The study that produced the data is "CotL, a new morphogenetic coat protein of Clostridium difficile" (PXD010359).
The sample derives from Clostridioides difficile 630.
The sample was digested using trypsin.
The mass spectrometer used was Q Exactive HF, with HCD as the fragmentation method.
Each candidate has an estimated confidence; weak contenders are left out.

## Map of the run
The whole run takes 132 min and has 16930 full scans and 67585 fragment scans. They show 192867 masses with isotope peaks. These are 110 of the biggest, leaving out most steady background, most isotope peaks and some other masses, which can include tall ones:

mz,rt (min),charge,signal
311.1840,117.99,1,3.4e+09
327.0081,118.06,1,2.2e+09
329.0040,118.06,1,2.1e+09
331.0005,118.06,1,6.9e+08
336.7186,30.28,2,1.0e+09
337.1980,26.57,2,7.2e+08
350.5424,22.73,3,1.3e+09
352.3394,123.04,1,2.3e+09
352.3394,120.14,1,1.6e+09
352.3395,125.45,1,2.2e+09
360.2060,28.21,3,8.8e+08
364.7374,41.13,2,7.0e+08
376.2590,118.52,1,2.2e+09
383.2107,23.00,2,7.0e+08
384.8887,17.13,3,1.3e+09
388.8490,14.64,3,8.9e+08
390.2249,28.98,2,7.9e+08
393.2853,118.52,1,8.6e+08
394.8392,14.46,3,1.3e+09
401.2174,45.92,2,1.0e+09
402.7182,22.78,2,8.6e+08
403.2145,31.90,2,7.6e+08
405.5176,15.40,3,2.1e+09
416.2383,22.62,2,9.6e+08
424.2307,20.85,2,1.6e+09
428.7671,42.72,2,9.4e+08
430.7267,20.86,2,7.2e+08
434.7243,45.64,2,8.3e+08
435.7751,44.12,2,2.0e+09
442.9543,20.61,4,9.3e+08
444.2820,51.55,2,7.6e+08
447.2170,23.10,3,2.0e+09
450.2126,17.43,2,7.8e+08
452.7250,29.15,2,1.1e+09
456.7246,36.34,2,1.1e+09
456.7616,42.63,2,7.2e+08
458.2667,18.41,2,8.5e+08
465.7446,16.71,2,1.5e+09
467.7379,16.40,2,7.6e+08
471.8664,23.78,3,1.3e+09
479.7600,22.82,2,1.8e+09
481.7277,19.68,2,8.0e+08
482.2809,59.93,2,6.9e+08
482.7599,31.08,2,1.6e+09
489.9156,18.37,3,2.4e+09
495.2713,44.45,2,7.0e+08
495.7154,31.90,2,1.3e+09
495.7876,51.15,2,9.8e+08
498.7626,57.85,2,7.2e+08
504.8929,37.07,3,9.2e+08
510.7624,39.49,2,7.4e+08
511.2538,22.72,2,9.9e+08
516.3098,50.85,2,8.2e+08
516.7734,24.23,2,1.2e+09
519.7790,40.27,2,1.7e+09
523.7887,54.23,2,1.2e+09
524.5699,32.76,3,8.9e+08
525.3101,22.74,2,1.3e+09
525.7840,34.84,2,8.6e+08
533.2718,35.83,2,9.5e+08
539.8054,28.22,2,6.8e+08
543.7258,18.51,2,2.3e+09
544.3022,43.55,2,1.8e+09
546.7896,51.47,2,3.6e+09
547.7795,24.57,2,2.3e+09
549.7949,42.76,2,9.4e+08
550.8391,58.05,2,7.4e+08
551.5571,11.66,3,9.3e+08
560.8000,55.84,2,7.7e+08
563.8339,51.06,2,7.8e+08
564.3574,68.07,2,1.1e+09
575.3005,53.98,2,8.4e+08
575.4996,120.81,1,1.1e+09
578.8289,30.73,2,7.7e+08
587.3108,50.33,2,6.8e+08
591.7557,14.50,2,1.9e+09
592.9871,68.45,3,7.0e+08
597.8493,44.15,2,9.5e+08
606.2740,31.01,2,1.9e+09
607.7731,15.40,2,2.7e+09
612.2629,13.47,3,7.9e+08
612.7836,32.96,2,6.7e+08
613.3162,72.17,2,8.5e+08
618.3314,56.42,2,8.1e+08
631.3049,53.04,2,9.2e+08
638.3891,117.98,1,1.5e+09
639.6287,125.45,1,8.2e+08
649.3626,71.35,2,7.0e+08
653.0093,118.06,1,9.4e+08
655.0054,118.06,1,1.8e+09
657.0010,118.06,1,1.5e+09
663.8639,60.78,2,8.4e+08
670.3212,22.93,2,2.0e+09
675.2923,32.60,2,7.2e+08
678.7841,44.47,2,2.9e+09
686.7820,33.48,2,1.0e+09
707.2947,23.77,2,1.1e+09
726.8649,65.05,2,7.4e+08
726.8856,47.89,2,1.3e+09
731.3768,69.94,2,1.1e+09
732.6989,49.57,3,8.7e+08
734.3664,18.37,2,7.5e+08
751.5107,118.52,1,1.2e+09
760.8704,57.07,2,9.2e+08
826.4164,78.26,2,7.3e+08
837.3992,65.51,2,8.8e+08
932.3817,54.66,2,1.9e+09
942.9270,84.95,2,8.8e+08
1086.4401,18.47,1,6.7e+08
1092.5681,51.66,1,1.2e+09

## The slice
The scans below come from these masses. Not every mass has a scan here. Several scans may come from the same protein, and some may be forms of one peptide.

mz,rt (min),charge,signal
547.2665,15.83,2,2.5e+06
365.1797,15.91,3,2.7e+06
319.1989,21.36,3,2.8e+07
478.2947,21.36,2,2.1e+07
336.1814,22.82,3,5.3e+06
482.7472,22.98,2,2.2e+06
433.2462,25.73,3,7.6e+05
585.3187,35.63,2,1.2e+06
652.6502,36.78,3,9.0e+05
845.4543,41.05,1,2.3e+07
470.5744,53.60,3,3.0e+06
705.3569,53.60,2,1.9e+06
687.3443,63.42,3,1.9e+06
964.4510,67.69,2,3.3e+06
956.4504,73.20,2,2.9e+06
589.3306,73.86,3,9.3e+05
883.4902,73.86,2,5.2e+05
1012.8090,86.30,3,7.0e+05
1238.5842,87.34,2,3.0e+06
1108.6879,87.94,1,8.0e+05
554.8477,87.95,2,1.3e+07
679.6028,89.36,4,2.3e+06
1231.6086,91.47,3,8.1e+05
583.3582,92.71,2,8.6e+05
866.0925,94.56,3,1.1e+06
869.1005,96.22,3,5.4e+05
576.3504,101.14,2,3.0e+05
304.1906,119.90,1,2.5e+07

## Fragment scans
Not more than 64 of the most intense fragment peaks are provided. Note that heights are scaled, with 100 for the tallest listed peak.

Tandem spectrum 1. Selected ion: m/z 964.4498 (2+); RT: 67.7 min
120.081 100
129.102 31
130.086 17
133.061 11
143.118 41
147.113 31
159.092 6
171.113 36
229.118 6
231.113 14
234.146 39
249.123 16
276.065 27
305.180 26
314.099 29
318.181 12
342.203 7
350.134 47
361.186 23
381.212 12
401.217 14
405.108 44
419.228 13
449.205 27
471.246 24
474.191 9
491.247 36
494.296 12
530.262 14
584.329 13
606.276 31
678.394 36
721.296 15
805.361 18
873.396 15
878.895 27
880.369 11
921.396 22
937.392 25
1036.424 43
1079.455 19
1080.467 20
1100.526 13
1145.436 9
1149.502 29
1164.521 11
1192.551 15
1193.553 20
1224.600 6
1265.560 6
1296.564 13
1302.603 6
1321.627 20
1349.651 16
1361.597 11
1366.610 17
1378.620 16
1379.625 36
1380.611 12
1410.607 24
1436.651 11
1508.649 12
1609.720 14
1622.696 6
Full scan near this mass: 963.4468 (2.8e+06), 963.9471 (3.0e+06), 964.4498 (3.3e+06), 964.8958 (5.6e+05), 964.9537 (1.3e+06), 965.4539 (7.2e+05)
Assignment: SDFVITTGGLGPTGDDM[+15.9949]TK (prob. 90%)
Explained peaks: 120.081 (F immonium) | 129.102 (y1-H2O+) | 130.086 (y1-NH3+) | 147.113 (y1+) | 350.134 (b3+) | 449.205 (b4+) | 873.396 (y9-CH4SO+) | 880.369 (y8+) | 937.392 (y9+) | 1100.526 (y12-CH4SO+) | 1164.521 (y12+) | 1265.560 (y13+) | 1366.610 (y14+)
Probable second peptide in the scan: DC[+57.0215]EINFLDTTNEDGER/2 at m/z 964.40, with 276.065 (b2+) | 405.108 (b3+) | 921.396 (y8+) | 1149.502 (y10+) | 1296.564 (y11+) | 1410.607 (y12+)

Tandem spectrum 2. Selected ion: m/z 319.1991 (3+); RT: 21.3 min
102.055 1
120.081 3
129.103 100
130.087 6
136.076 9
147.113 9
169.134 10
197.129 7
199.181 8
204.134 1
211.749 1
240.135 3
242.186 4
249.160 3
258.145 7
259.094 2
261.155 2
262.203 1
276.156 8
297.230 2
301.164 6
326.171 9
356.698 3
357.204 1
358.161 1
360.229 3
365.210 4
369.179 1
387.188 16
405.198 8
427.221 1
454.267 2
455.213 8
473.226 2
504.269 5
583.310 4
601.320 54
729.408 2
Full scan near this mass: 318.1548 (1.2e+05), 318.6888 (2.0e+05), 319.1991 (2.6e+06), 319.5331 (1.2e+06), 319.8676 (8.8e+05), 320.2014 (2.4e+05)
Assignment: LIKPVEEK (prob. 99%)
Explained peaks: 102.055 (E immonium) | 129.103 (y1-H2O+) | 130.087 (y1-NH3+) | 147.113 (y1+) | 169.134 (b3-H2O++) | 197.129 (int. PV) | 199.181 (a2+) | 242.186 (int. IK) | 258.145 (y2-H2O+) | 259.094 (int. EE) | 276.156 (y2+) | 301.164 (y5++) | 326.171 (int. PVE) | 356.698 (y6-NH3++) | 358.161 (int. VEE) | 365.210 (y6++) | 387.188 (y3-H2O+) | 405.198 (y3+) | 454.267 (int. KPVE) | 455.213 (int. PVEE) | 504.269 (y4+) | 583.310 (y5-H2O+) | 601.320 (y5+) | 729.408 (y6+)

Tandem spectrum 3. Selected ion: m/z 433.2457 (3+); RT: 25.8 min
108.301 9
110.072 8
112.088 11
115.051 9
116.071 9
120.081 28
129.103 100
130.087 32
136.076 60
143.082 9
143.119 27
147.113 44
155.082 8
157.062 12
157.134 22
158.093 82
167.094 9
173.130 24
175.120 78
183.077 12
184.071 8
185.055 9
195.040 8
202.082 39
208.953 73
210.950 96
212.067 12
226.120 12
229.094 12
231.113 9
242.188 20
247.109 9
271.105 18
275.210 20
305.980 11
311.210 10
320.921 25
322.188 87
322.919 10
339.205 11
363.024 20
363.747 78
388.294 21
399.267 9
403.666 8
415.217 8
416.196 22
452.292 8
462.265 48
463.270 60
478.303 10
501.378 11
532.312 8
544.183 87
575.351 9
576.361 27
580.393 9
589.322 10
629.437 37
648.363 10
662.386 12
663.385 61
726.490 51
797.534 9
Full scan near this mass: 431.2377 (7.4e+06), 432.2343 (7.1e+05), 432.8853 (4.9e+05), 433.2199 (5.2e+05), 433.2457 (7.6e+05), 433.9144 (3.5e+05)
Assignment: NNNGTAPGAILKK (prob. 99%)
Explained peaks: 129.103 (y1-H2O+) | 130.087 (y1-NH3+) | 147.113 (y1+) | 212.067 (b2-NH3+) | 229.094 (b2+) | 275.210 (y2+) | 363.747 (y7++) | 388.294 (y3+) | 399.267 (y8++) | 478.303 (y10++) | 501.378 (y4+) | 629.437 (y6+) | 726.490 (y7+) | 797.534 (y8+)

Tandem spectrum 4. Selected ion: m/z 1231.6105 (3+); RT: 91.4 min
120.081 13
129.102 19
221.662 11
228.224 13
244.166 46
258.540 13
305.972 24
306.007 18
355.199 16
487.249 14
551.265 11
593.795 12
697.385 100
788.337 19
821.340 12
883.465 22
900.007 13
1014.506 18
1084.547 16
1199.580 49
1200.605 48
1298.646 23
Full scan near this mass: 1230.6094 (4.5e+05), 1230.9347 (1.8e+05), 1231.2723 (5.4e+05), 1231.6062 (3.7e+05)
Assignment: unassigned

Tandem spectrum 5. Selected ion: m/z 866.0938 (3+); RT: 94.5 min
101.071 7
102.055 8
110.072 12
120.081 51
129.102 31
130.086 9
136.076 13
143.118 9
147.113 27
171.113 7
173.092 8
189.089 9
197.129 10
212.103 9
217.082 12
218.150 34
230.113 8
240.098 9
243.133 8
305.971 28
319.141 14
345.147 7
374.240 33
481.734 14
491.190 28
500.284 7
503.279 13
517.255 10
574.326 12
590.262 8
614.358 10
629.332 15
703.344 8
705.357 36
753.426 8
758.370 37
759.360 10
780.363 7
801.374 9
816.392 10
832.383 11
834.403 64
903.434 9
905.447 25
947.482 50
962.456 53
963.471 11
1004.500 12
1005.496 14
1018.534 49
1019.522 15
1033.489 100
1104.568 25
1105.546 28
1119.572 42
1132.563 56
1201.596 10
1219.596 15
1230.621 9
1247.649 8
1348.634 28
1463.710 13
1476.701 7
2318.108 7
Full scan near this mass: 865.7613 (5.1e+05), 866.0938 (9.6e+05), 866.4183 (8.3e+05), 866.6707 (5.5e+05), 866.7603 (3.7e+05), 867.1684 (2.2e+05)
Assignment: RETLEEFGAVSEQTAIEMAEGVAK isolated at M+1 (prob. 99%)
Explained peaks: 101.071 (Q immonium) | 102.055 (E immonium) | 120.081 (F immonium) | 129.102 (y1-H2O+) | 130.086 (y1-NH3+) | 143.118 (int. AV-CO) | 147.113 (y1+) | 171.113 (int. AV) | 173.092 (int. TA) | 189.089 (int. SE-CO) | 212.103 (int. QT-H2O) | 217.082 (int. SE) | 218.150 (y2+) | 230.113 (int. QT) | 243.133 (int. LE) | 374.240 (y4+) | 481.734 (b8++) | 500.284 (b4+) | 503.279 (y5+) | 517.255 (b9++) | 574.326 (y6+) | 629.332 (b5+) | 705.357 (y7+) | 758.370 (b6+) | 780.363 (b14-H2O++) | 816.392 (y8-H2O+) | 834.403 (y8+) | 905.447 (b7+) | 947.482 (y9+) | 962.456 (b8+) | 1005.496 (a9+) | 1018.534 (y10+) | 1033.489 (b9+) | 1104.568 (a10+) | 1119.572 (y11+) | 1132.563 (b10+) | 1201.596 (b11-H2O+) | 1219.596 (b11+) | 1230.621 (y12-NH3+) | 1247.649 (y12+) | 1348.634 (b12+) | 1463.710 (y14+) | 1476.701 (b13+)

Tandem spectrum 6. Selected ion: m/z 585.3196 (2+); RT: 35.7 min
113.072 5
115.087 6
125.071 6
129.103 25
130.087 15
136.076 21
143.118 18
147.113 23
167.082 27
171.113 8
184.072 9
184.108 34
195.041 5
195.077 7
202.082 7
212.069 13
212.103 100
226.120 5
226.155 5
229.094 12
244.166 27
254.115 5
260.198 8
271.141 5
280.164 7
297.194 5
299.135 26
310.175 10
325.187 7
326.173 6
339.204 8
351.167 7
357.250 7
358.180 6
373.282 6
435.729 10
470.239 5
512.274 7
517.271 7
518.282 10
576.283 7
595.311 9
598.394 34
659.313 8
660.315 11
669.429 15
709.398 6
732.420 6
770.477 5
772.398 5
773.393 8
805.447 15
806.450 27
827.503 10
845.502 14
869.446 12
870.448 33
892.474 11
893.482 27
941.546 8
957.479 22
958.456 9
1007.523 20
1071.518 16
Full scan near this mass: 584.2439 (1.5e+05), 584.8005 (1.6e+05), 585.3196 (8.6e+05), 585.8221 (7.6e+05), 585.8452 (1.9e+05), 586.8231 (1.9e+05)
Relative to scan 3, the neutral mass is about 128.09 Da lighter. The peaks in common include scan 3's b2+ and y1+. Shifted by that mass: that scan's y3+ to 260.198 (y2+ here), y4+ to 373.282 (y3+ here), y7+ to 598.394 (y6+ here), y8+ to 669.429 (y7+ here).
Assignment: NNNGTAPGAILK (prob. 98%)
Explained peaks: 129.103 (y1-H2O+) | 130.087 (y1-NH3+) | 147.113 (y1+) | 212.069 (b2-NH3+) | 229.094 (b2+) | 260.198 (y2+) | 373.282 (y3+) | 598.394 (y6+) | 669.429 (y7+) | 770.477 (y8+) | 827.503 (y9+) | 941.546 (y10+)

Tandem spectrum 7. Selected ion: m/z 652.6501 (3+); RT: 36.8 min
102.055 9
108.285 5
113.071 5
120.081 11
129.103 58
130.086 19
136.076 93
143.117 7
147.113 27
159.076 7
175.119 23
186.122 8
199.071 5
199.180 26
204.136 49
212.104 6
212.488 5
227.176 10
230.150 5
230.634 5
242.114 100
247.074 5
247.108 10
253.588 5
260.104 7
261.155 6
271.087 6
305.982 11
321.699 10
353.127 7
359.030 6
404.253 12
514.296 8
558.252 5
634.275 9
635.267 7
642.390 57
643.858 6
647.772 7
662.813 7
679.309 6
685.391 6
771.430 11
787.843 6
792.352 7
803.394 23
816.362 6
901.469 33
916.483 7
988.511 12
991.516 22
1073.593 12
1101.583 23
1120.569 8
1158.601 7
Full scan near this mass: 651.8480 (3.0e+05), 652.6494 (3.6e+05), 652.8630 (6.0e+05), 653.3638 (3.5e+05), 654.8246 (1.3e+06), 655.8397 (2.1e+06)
Assignment: no reliable match

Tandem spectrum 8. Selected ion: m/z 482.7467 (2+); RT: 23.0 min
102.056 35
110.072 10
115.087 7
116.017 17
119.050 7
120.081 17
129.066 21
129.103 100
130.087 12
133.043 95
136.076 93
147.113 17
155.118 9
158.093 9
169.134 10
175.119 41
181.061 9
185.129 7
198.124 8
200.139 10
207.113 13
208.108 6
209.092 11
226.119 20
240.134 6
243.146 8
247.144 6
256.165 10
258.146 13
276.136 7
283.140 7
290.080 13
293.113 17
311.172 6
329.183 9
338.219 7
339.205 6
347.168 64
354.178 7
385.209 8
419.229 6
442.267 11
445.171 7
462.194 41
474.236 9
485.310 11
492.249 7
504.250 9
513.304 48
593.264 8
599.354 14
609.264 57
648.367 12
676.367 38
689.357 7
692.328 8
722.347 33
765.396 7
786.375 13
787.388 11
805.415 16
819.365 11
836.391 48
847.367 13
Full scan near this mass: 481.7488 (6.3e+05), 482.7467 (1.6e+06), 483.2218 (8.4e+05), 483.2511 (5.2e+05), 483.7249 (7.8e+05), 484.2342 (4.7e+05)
Assignment: KNIFN[+0.9840]GDR (prob. 99%)
Explained peaks: 120.081 (F immonium) | 158.093 (y1-NH3+) | 175.119 (y1+) | 226.119 (b2-NH3+) | 243.146 (b2+) | 338.219 (b3-H2O+) | 339.205 (b3-NH3+) | 347.168 (y3+) | 445.171 (y4-NH3+) | 462.194 (y4+) | 474.236 (precursor-NH3++) | 609.264 (y5+) | 722.347 (y6+) | 819.365 (y7-NH3+) | 836.391 (y7+)

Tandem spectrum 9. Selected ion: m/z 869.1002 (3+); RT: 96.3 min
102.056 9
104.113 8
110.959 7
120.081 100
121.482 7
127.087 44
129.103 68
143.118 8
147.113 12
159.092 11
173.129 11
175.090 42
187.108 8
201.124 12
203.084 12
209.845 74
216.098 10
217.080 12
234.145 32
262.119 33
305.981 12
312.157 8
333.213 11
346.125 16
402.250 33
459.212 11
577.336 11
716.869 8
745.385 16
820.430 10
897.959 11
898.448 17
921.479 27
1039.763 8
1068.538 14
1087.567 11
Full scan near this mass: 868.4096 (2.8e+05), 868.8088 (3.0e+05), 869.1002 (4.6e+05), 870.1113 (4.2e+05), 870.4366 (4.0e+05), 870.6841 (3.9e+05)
Assignment: AMFNESVKPYLQQFTNEMLVSK isolated at M+1 (prob. 90%)
Explained peaks: 102.056 (E immonium) | 120.081 (F immonium) | 129.103 (y1-H2O+) | 147.113 (y1+) | 175.090 (a2+) | 203.084 (b2+) | 234.145 (y2+) | 333.213 (y3+) | 577.336 (y5+) | 820.430 (y7+) | 921.479 (y8+) | 1068.538 (y9+)

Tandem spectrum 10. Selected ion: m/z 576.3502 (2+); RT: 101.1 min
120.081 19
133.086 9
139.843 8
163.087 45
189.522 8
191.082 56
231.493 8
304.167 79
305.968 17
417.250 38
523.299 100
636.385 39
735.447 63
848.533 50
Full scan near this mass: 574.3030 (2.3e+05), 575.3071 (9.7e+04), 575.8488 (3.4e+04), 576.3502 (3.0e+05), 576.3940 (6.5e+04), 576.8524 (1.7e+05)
Assignment: [+43.0058]-FIIVLPGPPR (prob. 90%)
Explained peaks: 120.081 (F immonium) | 163.087 (a1+) | 191.082 (b1+) | 304.167 (b2+) | 417.250 (b3+) | 523.299 (y5+) | 636.385 (y6+) | 735.447 (y7+) | 848.533 (y8+)

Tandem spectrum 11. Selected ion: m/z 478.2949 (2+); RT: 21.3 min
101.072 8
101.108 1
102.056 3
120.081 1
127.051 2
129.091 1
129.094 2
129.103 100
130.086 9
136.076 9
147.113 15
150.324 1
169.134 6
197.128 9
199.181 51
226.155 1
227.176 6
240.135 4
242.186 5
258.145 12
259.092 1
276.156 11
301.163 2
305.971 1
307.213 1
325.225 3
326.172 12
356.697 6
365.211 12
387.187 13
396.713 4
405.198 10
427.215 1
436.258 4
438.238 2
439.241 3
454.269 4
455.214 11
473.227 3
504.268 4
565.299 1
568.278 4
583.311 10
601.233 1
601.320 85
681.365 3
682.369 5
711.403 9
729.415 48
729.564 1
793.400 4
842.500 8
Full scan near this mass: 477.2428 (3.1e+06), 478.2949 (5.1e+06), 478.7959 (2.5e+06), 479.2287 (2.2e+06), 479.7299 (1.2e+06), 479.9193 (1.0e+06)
The same neutral mass as scan 2, in a different charge state and at about the same time. Recurring here: scan 2's y1+, y2+, y3+, y4+, y5+, y5++, y6+ and y6++.
Assignment: LIKPVEEK (prob. 99%)
Explained peaks: 101.108 (K immonium) | 102.056 (E immonium) | 129.103 (y1-H2O+) | 130.086 (y1-NH3+) | 147.113 (y1+) | 169.134 (int. PV-CO) | 197.128 (int. PV) | 199.181 (a2+) | 226.155 (int. KP) | 227.176 (b2+) | 242.186 (int. IK) | 258.145 (y2-H2O+) | 259.092 (int. EE) | 276.156 (y2+) | 301.163 (y5++) | 325.225 (int. KPV) | 326.172 (int. PVE) | 356.697 (y6-NH3++) | 365.211 (y6++) | 387.187 (y3-H2O+) | 405.198 (y3+) | 454.269 (int. KPVE) | 455.214 (int. PVEE) | 504.268 (y4+) | 583.311 (y5-H2O+) | 601.320 (y5+) | 711.403 (y6-H2O+) | 729.415 (y6+) | 842.500 (y7+)

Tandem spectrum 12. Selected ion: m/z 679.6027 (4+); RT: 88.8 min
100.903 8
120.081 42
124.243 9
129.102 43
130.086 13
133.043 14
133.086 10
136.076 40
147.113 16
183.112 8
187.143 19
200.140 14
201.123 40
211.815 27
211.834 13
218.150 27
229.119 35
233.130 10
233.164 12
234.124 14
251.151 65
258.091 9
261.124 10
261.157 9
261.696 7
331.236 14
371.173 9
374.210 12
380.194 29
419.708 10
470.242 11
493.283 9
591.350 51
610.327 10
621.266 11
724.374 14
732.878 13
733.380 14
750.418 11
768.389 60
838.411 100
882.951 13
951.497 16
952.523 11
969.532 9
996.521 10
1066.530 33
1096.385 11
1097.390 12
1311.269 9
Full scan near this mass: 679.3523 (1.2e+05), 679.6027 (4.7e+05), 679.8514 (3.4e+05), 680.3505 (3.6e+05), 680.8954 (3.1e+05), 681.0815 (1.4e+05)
Assignment: unassigned

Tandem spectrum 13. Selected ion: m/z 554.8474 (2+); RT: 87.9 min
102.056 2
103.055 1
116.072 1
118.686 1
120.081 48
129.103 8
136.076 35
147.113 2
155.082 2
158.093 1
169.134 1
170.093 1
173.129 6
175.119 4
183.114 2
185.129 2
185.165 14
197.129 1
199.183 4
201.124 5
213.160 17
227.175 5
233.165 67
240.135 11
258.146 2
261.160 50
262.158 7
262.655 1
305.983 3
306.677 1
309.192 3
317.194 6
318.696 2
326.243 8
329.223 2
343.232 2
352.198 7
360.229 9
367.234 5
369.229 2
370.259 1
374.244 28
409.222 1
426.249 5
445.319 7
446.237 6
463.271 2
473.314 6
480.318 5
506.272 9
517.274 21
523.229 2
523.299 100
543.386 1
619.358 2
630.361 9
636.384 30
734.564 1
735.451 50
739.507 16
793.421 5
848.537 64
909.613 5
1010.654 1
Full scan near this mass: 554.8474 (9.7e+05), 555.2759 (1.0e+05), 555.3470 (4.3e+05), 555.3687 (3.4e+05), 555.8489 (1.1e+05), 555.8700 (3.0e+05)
Compared with scan 10, the neutral mass is about 43.01 Da lighter. Recurring here: scan 10's y5+, y6+, y7+ and y8+. Shifted by that mass: that scan's b2+ to 261.160, b3+ to 374.244.
Assignment: FIIVLPGPPR (prob. 99%)
Explained peaks: 120.081 (F immonium) | 155.082 (int. PG) | 158.093 (y1-NH3+) | 175.119 (y1+) | 185.165 (int. IV-CO) | 199.183 (int. II-CO) | 213.160 (int. IV) | 227.175 (int. II) | 233.165 (a2+) | 261.160 (b2+) | 318.696 (y6++) | 326.243 (int. IIV) | 352.198 (y3-NH3+) | 367.234 (int. VLPG) | 369.229 (y3+) | 374.244 (b3+) | 409.222 (y4-NH3+) | 426.249 (y4+) | 445.319 (a4+) | 473.314 (b4+) | 506.272 (y5-NH3+) | 523.299 (y5+) | 619.358 (y6-NH3+) | 636.384 (y6+) | 735.451 (y7+) | 848.537 (y8+)

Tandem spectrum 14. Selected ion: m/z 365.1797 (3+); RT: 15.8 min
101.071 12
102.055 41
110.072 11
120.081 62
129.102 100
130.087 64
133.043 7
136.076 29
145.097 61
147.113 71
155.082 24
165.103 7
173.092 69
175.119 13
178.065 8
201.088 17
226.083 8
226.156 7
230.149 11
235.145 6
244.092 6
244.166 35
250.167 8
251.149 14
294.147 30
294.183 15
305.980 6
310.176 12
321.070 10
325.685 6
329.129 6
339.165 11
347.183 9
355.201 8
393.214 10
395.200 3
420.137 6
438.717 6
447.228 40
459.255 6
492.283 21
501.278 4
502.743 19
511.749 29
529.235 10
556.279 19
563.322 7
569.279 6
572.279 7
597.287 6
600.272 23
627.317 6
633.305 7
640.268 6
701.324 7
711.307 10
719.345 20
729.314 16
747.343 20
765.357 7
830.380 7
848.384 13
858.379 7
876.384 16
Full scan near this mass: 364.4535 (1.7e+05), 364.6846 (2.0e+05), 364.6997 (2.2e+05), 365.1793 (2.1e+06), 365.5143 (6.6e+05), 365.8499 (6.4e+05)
Assignment: AENEREAFK (prob. 99%)
Explained peaks: 102.055 (E immonium) | 120.081 (F immonium) | 129.102 (y1-H2O+) | 130.087 (y1-NH3+) | 147.113 (y1+) | 173.092 (a2+) | 201.088 (b2+) | 294.183 (y2+) | 325.685 (y5++) | 438.717 (y7-NH3++) | 447.228 (y7++) | 502.743 (y8-H2O++) | 511.749 (y8++) | 529.235 (int. ENER) | 572.279 (a5+) | 600.272 (b5+) | 701.324 (a6+) | 711.307 (b6-H2O+) | 729.314 (b6+)

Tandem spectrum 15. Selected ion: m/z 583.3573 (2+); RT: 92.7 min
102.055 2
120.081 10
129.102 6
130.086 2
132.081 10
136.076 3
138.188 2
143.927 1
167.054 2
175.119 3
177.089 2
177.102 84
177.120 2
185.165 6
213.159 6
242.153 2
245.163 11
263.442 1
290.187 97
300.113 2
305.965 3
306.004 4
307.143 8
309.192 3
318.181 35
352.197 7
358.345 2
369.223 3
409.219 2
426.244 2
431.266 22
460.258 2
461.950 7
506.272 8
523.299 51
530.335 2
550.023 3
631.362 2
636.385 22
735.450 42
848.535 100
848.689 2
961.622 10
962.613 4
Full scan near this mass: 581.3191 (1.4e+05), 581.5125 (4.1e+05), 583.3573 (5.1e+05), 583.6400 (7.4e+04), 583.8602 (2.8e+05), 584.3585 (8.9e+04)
Relative to scan 13, the neutral mass is about 57.02 Da heavier. The peaks in common include that scan's y1+, y3+, y4+, y5+, y6+, y7+ and y8+. Moved by the same mass: scan 13's b2+ to 318.181, b3+ to 431.266, b4+ to 530.335.
Assignment: [+57.0215]-FIIVLPGPPR (prob. 85%)
Explained peaks: 120.081 (F immonium) | 175.119 (y1+) | 177.102 (a1+) | 185.165 (int. IV-CO) | 213.159 (int. IV) | 290.187 (a2+) | 318.181 (b2+) | 352.197 (y3-NH3+) | 369.223 (y3+) | 409.219 (y4-NH3+) | 426.244 (y4+) | 431.266 (b3+) | 506.272 (y5-NH3+) | 523.299 (y5+) | 530.335 (b4+) | 636.385 (y6+) | 735.450 (y7+) | 848.535 (y8+) | 961.622 (y9+)

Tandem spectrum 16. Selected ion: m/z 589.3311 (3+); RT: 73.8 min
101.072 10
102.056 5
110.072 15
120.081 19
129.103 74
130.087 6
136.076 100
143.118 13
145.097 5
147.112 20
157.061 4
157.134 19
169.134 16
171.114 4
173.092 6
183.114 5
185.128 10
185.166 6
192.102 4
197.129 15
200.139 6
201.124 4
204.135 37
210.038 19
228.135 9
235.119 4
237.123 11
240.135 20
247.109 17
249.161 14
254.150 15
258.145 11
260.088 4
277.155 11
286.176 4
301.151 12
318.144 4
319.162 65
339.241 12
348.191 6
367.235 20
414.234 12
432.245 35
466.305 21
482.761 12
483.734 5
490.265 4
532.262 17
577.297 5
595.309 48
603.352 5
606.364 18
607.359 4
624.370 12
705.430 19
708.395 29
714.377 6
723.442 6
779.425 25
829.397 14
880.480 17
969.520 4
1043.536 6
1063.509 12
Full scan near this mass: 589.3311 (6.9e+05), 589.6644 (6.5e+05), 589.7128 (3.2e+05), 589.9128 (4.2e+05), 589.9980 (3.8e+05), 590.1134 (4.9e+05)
Assignment: EKPVGLVYTAIYIN[+0.9840]GK (prob. 99%)
Explained peaks: 102.056 (a1+) | 129.103 (y1-H2O+) | 130.087 (y1-NH3+) | 136.076 (Y immonium) | 143.118 (int. GL-CO) | 145.097 (int. TA-CO) | 147.112 (y1+) | 157.134 (int. AI-CO) | 169.134 (int. PV-CO) | 171.114 (int. GL) | 173.092 (int. TA) | 185.128 (int. AI) | 197.129 (int. PV) | 204.135 (y2+) | 240.135 (b2-H2O+) | 249.161 (int. IY-CO) | 254.150 (int. PVG) | 258.145 (b2+) | 277.155 (int. IY) | 286.176 (int. TAI) | 301.151 (y3-H2O+) | 319.162 (y3+) | 348.191 (int. AIY) | 367.235 (int. PVGL) | 414.234 (y4-H2O+) | 432.245 (y4+) | 466.305 (int. PVGLV) | 595.309 (y5+) | 606.364 (b6-H2O+) | 624.370 (b6+) | 705.430 (b7-H2O+) | 708.395 (y6+) | 723.442 (b7+) | 779.425 (y7+) | 880.480 (y8+) | 1043.536 (y9+)

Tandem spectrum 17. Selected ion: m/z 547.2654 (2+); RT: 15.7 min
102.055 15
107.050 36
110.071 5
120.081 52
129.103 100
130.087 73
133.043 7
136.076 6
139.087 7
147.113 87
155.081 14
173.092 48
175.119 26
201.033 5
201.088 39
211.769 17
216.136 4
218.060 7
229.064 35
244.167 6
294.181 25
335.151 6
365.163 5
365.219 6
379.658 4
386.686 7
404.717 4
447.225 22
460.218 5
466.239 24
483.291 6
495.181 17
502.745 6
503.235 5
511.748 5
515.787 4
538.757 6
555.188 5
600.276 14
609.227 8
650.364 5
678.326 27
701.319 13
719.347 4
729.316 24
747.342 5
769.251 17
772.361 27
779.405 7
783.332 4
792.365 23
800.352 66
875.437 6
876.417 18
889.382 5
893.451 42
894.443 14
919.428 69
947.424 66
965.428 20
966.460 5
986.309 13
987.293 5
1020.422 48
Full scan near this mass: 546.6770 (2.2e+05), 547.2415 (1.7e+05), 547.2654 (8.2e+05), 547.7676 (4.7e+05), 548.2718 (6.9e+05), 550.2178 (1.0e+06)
The same neutral mass as scan 14, at another charge and at about the same time. Recurring here: scan 14's b2+, b5+, b6+, y1+, y2+, y7++ and y8++.
Assignment: AENEREAFK (prob. 99%)
Explained peaks: 102.055 (E immonium) | 120.081 (F immonium) | 129.103 (y1-H2O+) | 130.087 (y1-NH3+) | 147.113 (y1+) | 173.092 (a2+) | 201.088 (b2+) | 294.181 (y2+) | 365.163 (b6++) | 365.219 (y3+) | 447.225 (y7++) | 502.745 (y8-H2O++) | 503.235 (y8-NH3++) | 511.748 (y8++) | 538.757 (precursor-NH3++) | 600.276 (b5+) | 650.364 (y5+) | 701.319 (a6+) | 729.316 (b6+) | 772.361 (a7+) | 779.405 (y6+) | 783.332 (b7-NH3+) | 800.352 (b7+) | 875.437 (y7-H2O+) | 876.417 (y7-NH3+) | 893.451 (y7+) | 919.428 (a8+) | 947.424 (b8+)

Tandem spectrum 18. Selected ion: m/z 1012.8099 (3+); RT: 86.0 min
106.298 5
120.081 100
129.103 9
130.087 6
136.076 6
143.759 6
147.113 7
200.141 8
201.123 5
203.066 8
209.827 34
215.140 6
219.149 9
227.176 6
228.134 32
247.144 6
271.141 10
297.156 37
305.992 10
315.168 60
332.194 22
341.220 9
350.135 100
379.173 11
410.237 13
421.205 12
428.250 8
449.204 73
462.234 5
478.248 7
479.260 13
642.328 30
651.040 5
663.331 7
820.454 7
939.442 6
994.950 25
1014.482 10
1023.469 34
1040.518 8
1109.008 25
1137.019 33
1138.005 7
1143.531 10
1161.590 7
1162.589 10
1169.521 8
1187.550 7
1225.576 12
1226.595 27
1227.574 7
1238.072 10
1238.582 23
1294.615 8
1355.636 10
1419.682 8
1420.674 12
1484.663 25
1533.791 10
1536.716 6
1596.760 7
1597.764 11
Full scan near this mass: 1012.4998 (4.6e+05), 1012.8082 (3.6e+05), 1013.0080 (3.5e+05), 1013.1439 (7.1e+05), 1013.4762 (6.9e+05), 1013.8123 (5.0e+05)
Relative to scan 1, this peptide measures about 1108.52 Da heavier. The peaks in common include scan 1's b3+, b4+ and y1+.
Assignment: SDFVITTGGLGPTGDDMTKETAAEYFGQK (prob. 99%)
Explained peaks: 120.081 (F immonium) | 129.103 (y1-H2O+) | 130.087 (y1-NH3+) | 136.076 (Y immonium) | 147.113 (y1+) | 203.066 (b2+) | 215.140 (int. IT) | 219.149 (int. FV-CO) | 228.134 (int. GGL) | 247.144 (int. FV) | 315.168 (y3-NH3+) | 332.194 (y3+) | 350.135 (b3+) | 421.205 (a4+) | 449.204 (b4+) | 462.234 (y4-NH3+) | 479.260 (y4+) | 642.328 (y5+) | 663.331 (b6+) | 994.950 (y18++) | 1014.482 (y9+) | 1023.469 (y19++) | 1137.019 (y22++) | 1143.531 (y10+) | 1187.550 (y23++) | 1238.072 (y24++) | 1238.582 (y24++ M+1) | 1294.615 (y25++) | 1355.636 (y12-NH3+)

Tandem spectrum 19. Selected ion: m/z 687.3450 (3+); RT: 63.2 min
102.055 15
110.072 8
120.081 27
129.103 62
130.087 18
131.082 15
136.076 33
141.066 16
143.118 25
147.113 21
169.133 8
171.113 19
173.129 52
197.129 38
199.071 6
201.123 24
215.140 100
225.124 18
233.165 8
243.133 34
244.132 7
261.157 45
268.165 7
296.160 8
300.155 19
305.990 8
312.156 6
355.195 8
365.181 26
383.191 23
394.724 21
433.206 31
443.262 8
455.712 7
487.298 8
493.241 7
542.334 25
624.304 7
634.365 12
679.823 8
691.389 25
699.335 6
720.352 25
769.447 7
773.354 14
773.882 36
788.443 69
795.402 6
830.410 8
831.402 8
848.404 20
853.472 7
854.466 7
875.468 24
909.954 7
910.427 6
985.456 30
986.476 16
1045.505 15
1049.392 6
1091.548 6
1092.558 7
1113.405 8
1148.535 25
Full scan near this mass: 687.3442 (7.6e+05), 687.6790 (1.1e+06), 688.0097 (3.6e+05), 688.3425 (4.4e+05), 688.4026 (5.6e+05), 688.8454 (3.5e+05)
Assignment: ELASLGIEVYHQSTVGDNK (prob. 99%)
Explained peaks: 102.055 (a1+) | 110.072 (H immonium) | 129.103 (y1-H2O+) | 130.087 (y1-NH3+) | 131.082 (y2++) | 136.076 (Y immonium) | 143.118 (int. LG-CO) | 147.113 (y1+) | 171.113 (int. LG) | 173.129 (int. SL-CO) | 201.123 (int. SL) | 215.140 (a2+) | 225.124 (b2-H2O+) | 243.133 (b2+) | 244.132 (y2-NH3+) | 261.157 (y2+) | 296.160 (b3-H2O+) | 300.155 (int. GIE) | 383.191 (b4-H2O+) | 433.206 (y4+) | 493.241 (y9++) | 624.304 (y11++) | 679.823 (y12-H2O++) | 720.352 (y7+) | 773.882 (y14++) | 830.410 (y15++) | 848.404 (y8+) | 985.456 (y9+) | 1148.535 (y10+)

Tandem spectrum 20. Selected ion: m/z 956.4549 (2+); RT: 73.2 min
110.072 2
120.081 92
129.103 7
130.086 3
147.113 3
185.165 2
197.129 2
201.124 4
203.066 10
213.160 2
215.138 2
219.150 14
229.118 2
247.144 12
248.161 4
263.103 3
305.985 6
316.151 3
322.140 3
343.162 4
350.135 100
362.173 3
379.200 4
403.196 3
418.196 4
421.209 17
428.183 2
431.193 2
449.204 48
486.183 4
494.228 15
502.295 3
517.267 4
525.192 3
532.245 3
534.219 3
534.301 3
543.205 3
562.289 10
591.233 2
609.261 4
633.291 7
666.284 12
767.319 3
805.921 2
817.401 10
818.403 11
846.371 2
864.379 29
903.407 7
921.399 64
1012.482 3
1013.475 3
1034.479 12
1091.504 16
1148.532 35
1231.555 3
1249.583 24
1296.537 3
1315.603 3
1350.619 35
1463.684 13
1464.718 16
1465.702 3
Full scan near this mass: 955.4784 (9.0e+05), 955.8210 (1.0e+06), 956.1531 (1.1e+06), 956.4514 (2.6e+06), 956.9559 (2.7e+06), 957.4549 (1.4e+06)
Compared with scan 1, this peptide measures about 15.99 Da lighter. Recurring here: that scan's b3+, b4+ and y1+. Shifted by that mass: scan 1's y8+ to 864.379, y9+ to 921.399, y12+ to 1148.532, y13+ to 1249.583, y14+ to 1350.619.
Assignment: SDFVITTGGLGPTGDDMTK (prob. 99%)
Explained peaks: 120.081 (F immonium) | 129.103 (y1-H2O+) | 130.086 (y1-NH3+) | 147.113 (y1+) | 185.165 (int. VI-CO) | 197.129 (int. IT-H2O) | 203.066 (b2+) | 213.160 (int. VI) | 215.138 (int. IT) | 219.150 (int. FV-CO) | 247.144 (int. FV) | 248.161 (y2+) | 263.103 (int. DF) | 322.140 (a3+) | 350.135 (b3+) | 362.173 (y3-NH3+) | 379.200 (y3+) | 421.209 (a4+) | 431.193 (b4-H2O+) | 449.204 (b4+) | 486.183 (int. PTGDD) | 494.228 (y4+) | 562.289 (b5+) | 609.261 (y5+) | 666.284 (y6+) | 767.319 (y7+) | 846.371 (y8-H2O+) | 864.379 (y8+) | 921.399 (y9+) | 1034.479 (y10+) | 1091.504 (y11+) | 1148.532 (y12+) | 1231.555 (y13-H2O+) | 1249.583 (y13+) | 1350.619 (y14+)

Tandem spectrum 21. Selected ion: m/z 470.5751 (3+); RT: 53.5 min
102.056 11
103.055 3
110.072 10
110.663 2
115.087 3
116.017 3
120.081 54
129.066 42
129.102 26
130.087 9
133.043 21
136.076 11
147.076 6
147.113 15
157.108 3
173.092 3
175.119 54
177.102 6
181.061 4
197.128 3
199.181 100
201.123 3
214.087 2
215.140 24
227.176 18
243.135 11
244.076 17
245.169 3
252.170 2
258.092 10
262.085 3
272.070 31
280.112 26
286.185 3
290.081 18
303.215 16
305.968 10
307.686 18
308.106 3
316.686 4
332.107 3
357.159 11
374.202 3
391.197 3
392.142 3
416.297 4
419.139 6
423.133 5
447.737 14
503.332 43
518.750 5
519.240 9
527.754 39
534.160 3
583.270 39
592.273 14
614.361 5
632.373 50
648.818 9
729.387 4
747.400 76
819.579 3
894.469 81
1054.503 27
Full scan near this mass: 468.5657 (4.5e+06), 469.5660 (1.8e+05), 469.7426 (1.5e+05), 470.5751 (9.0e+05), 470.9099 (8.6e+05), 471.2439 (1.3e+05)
Assignment: LLEC[+57.0215]FDESLKR (prob. 99%)
Explained peaks: 102.056 (E immonium) | 120.081 (F immonium) | 133.043 (C(cam) immonium) | 157.108 (y1-H2O+) | 175.119 (y1+) | 199.181 (a2+) | 201.123 (int. SL) | 215.140 (int. LE-CO) | 227.176 (b2+) | 243.135 (int. LE) | 252.170 (y4++) | 262.085 (int. EC[+57.0215]-CO) | 272.070 (int. EC[+57.0215]-H2O) | 280.112 (int. C[+57.0215]F-CO) | 286.185 (y2-NH3+) | 290.081 (int. EC[+57.0215]) | 303.215 (y2+) | 307.686 (y5-H2O++) | 308.106 (int. C[+57.0215]F) | 316.686 (y5++) | 332.107 (int. DES) | 374.202 (y6++) | 416.297 (y3+) | 423.133 (int. C[+57.0215]FD) | 447.737 (y7++) | 503.332 (y4+) | 518.750 (y8-H2O++) | 519.240 (y8-NH3++) | 527.754 (y8++) | 583.270 (y9-H2O++) | 592.273 (y9++) | 614.361 (y5-H2O+) | 632.373 (y5+) | 648.818 (y10++) | 729.387 (y6-H2O+) | 747.400 (y6+) | 894.469 (y7+) | 1054.503 (y8+)

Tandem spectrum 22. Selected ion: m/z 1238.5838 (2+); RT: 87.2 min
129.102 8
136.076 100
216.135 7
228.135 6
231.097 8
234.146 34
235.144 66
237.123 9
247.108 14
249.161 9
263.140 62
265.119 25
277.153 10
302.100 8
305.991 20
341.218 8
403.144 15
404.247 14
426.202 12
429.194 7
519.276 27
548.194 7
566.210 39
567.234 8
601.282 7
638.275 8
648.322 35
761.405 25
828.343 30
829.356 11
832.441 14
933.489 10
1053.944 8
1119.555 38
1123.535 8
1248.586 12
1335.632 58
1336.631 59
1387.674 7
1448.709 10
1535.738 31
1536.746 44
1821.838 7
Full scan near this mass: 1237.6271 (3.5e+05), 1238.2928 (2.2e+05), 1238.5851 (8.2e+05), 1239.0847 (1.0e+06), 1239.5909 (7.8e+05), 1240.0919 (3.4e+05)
Assignment: YVYTEGDISISEGETALEDAVSK (prob. 99%)
Explained peaks: 129.102 (y1-H2O+) | 136.076 (Y immonium) | 216.135 (y2-H2O+) | 231.097 (int. TE) | 234.146 (y2+) | 235.144 (a2+) | 237.123 (int. YT-CO) | 247.108 (int. YT-H2O) | 263.140 (b2+) | 265.119 (int. YT) | 302.100 (int. EGD) | 403.144 (int. TEGD) | 404.247 (y4+) | 426.202 (b3+) | 519.276 (y5+) | 638.275 (b5-H2O+) | 648.322 (y6+) | 761.405 (y7+) | 828.343 (b7+) | 832.441 (y8+) | 933.489 (y9+) | 1119.555 (y11+) | 1123.535 (b10-H2O+) | 1248.586 (y12+) | 1335.632 (y13+) | 1336.631 (y13+ M+1) | 1448.709 (y14+) | 1535.738 (y15+) | 1536.746 (y15+ M+1)

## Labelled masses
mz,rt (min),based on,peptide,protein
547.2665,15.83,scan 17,AENEREAFK,cinA
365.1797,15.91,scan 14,AENEREAFK,cinA
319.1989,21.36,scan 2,LIKPVEEK,cinA
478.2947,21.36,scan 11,LIKPVEEK,cinA
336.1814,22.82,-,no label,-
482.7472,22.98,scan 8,KNIFN[+0.9840]GDR,cinA
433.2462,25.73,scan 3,NNNGTAPGAILKK,cinA
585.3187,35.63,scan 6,NNNGTAPGAILK,cinA
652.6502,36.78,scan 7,no label,-
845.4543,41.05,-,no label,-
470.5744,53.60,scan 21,LLEC[+57.0215]FDESLKR,cinA
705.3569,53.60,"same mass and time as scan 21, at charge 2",LLEC[+57.0215]FDESLKR,cinA
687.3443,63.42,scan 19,ELASLGIEVYHQSTVGDNK,cinA
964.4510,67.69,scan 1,SDFVITTGGLGPTGDDM[+15.9949]TK,cinA
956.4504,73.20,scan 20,SDFVITTGGLGPTGDDMTK,cinA
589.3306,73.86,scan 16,EKPVGLVYTAIYIN[+0.9840]GK,cinA
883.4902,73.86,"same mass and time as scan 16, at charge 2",EKPVGLVYTAIYIN[+0.9840]GK,cinA
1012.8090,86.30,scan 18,SDFVITTGGLGPTGDDMTKETAAEYFGQK,cinA
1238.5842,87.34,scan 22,YVYTEGDISISEGETALEDAVSK,cinA
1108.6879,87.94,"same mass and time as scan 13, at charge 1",FIIVLPGPPR,cinA
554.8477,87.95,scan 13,FIIVLPGPPR,cinA
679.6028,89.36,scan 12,no label,-
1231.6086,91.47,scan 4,no label,-
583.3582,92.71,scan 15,[+57.0215]-FIIVLPGPPR,cinA
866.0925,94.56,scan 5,RETLEEFGAVSEQTAIEMAEGVAK isolated at M+1,cinA
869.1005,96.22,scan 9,AMFNESVKPYLQQFTNEMLVSK isolated at M+1,cinA
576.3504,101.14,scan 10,[+43.0058]-FIIVLPGPPR,cinA
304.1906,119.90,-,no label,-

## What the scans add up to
- Scans 1, 2, 3, 5, 6, 8, 9, 10, 11, 13, 14, 15, 16, 17, 18, 19, 20, 21 and 22: 14 peptides of Putative competence-damage inducible protein (cinA, Q18BS8). These scans cover residues 28-46, 49-88, 129-141, 145-154, 158-179, 224-240, 248-270, 324-347, 369-384 and 389-396 of its 418 residues.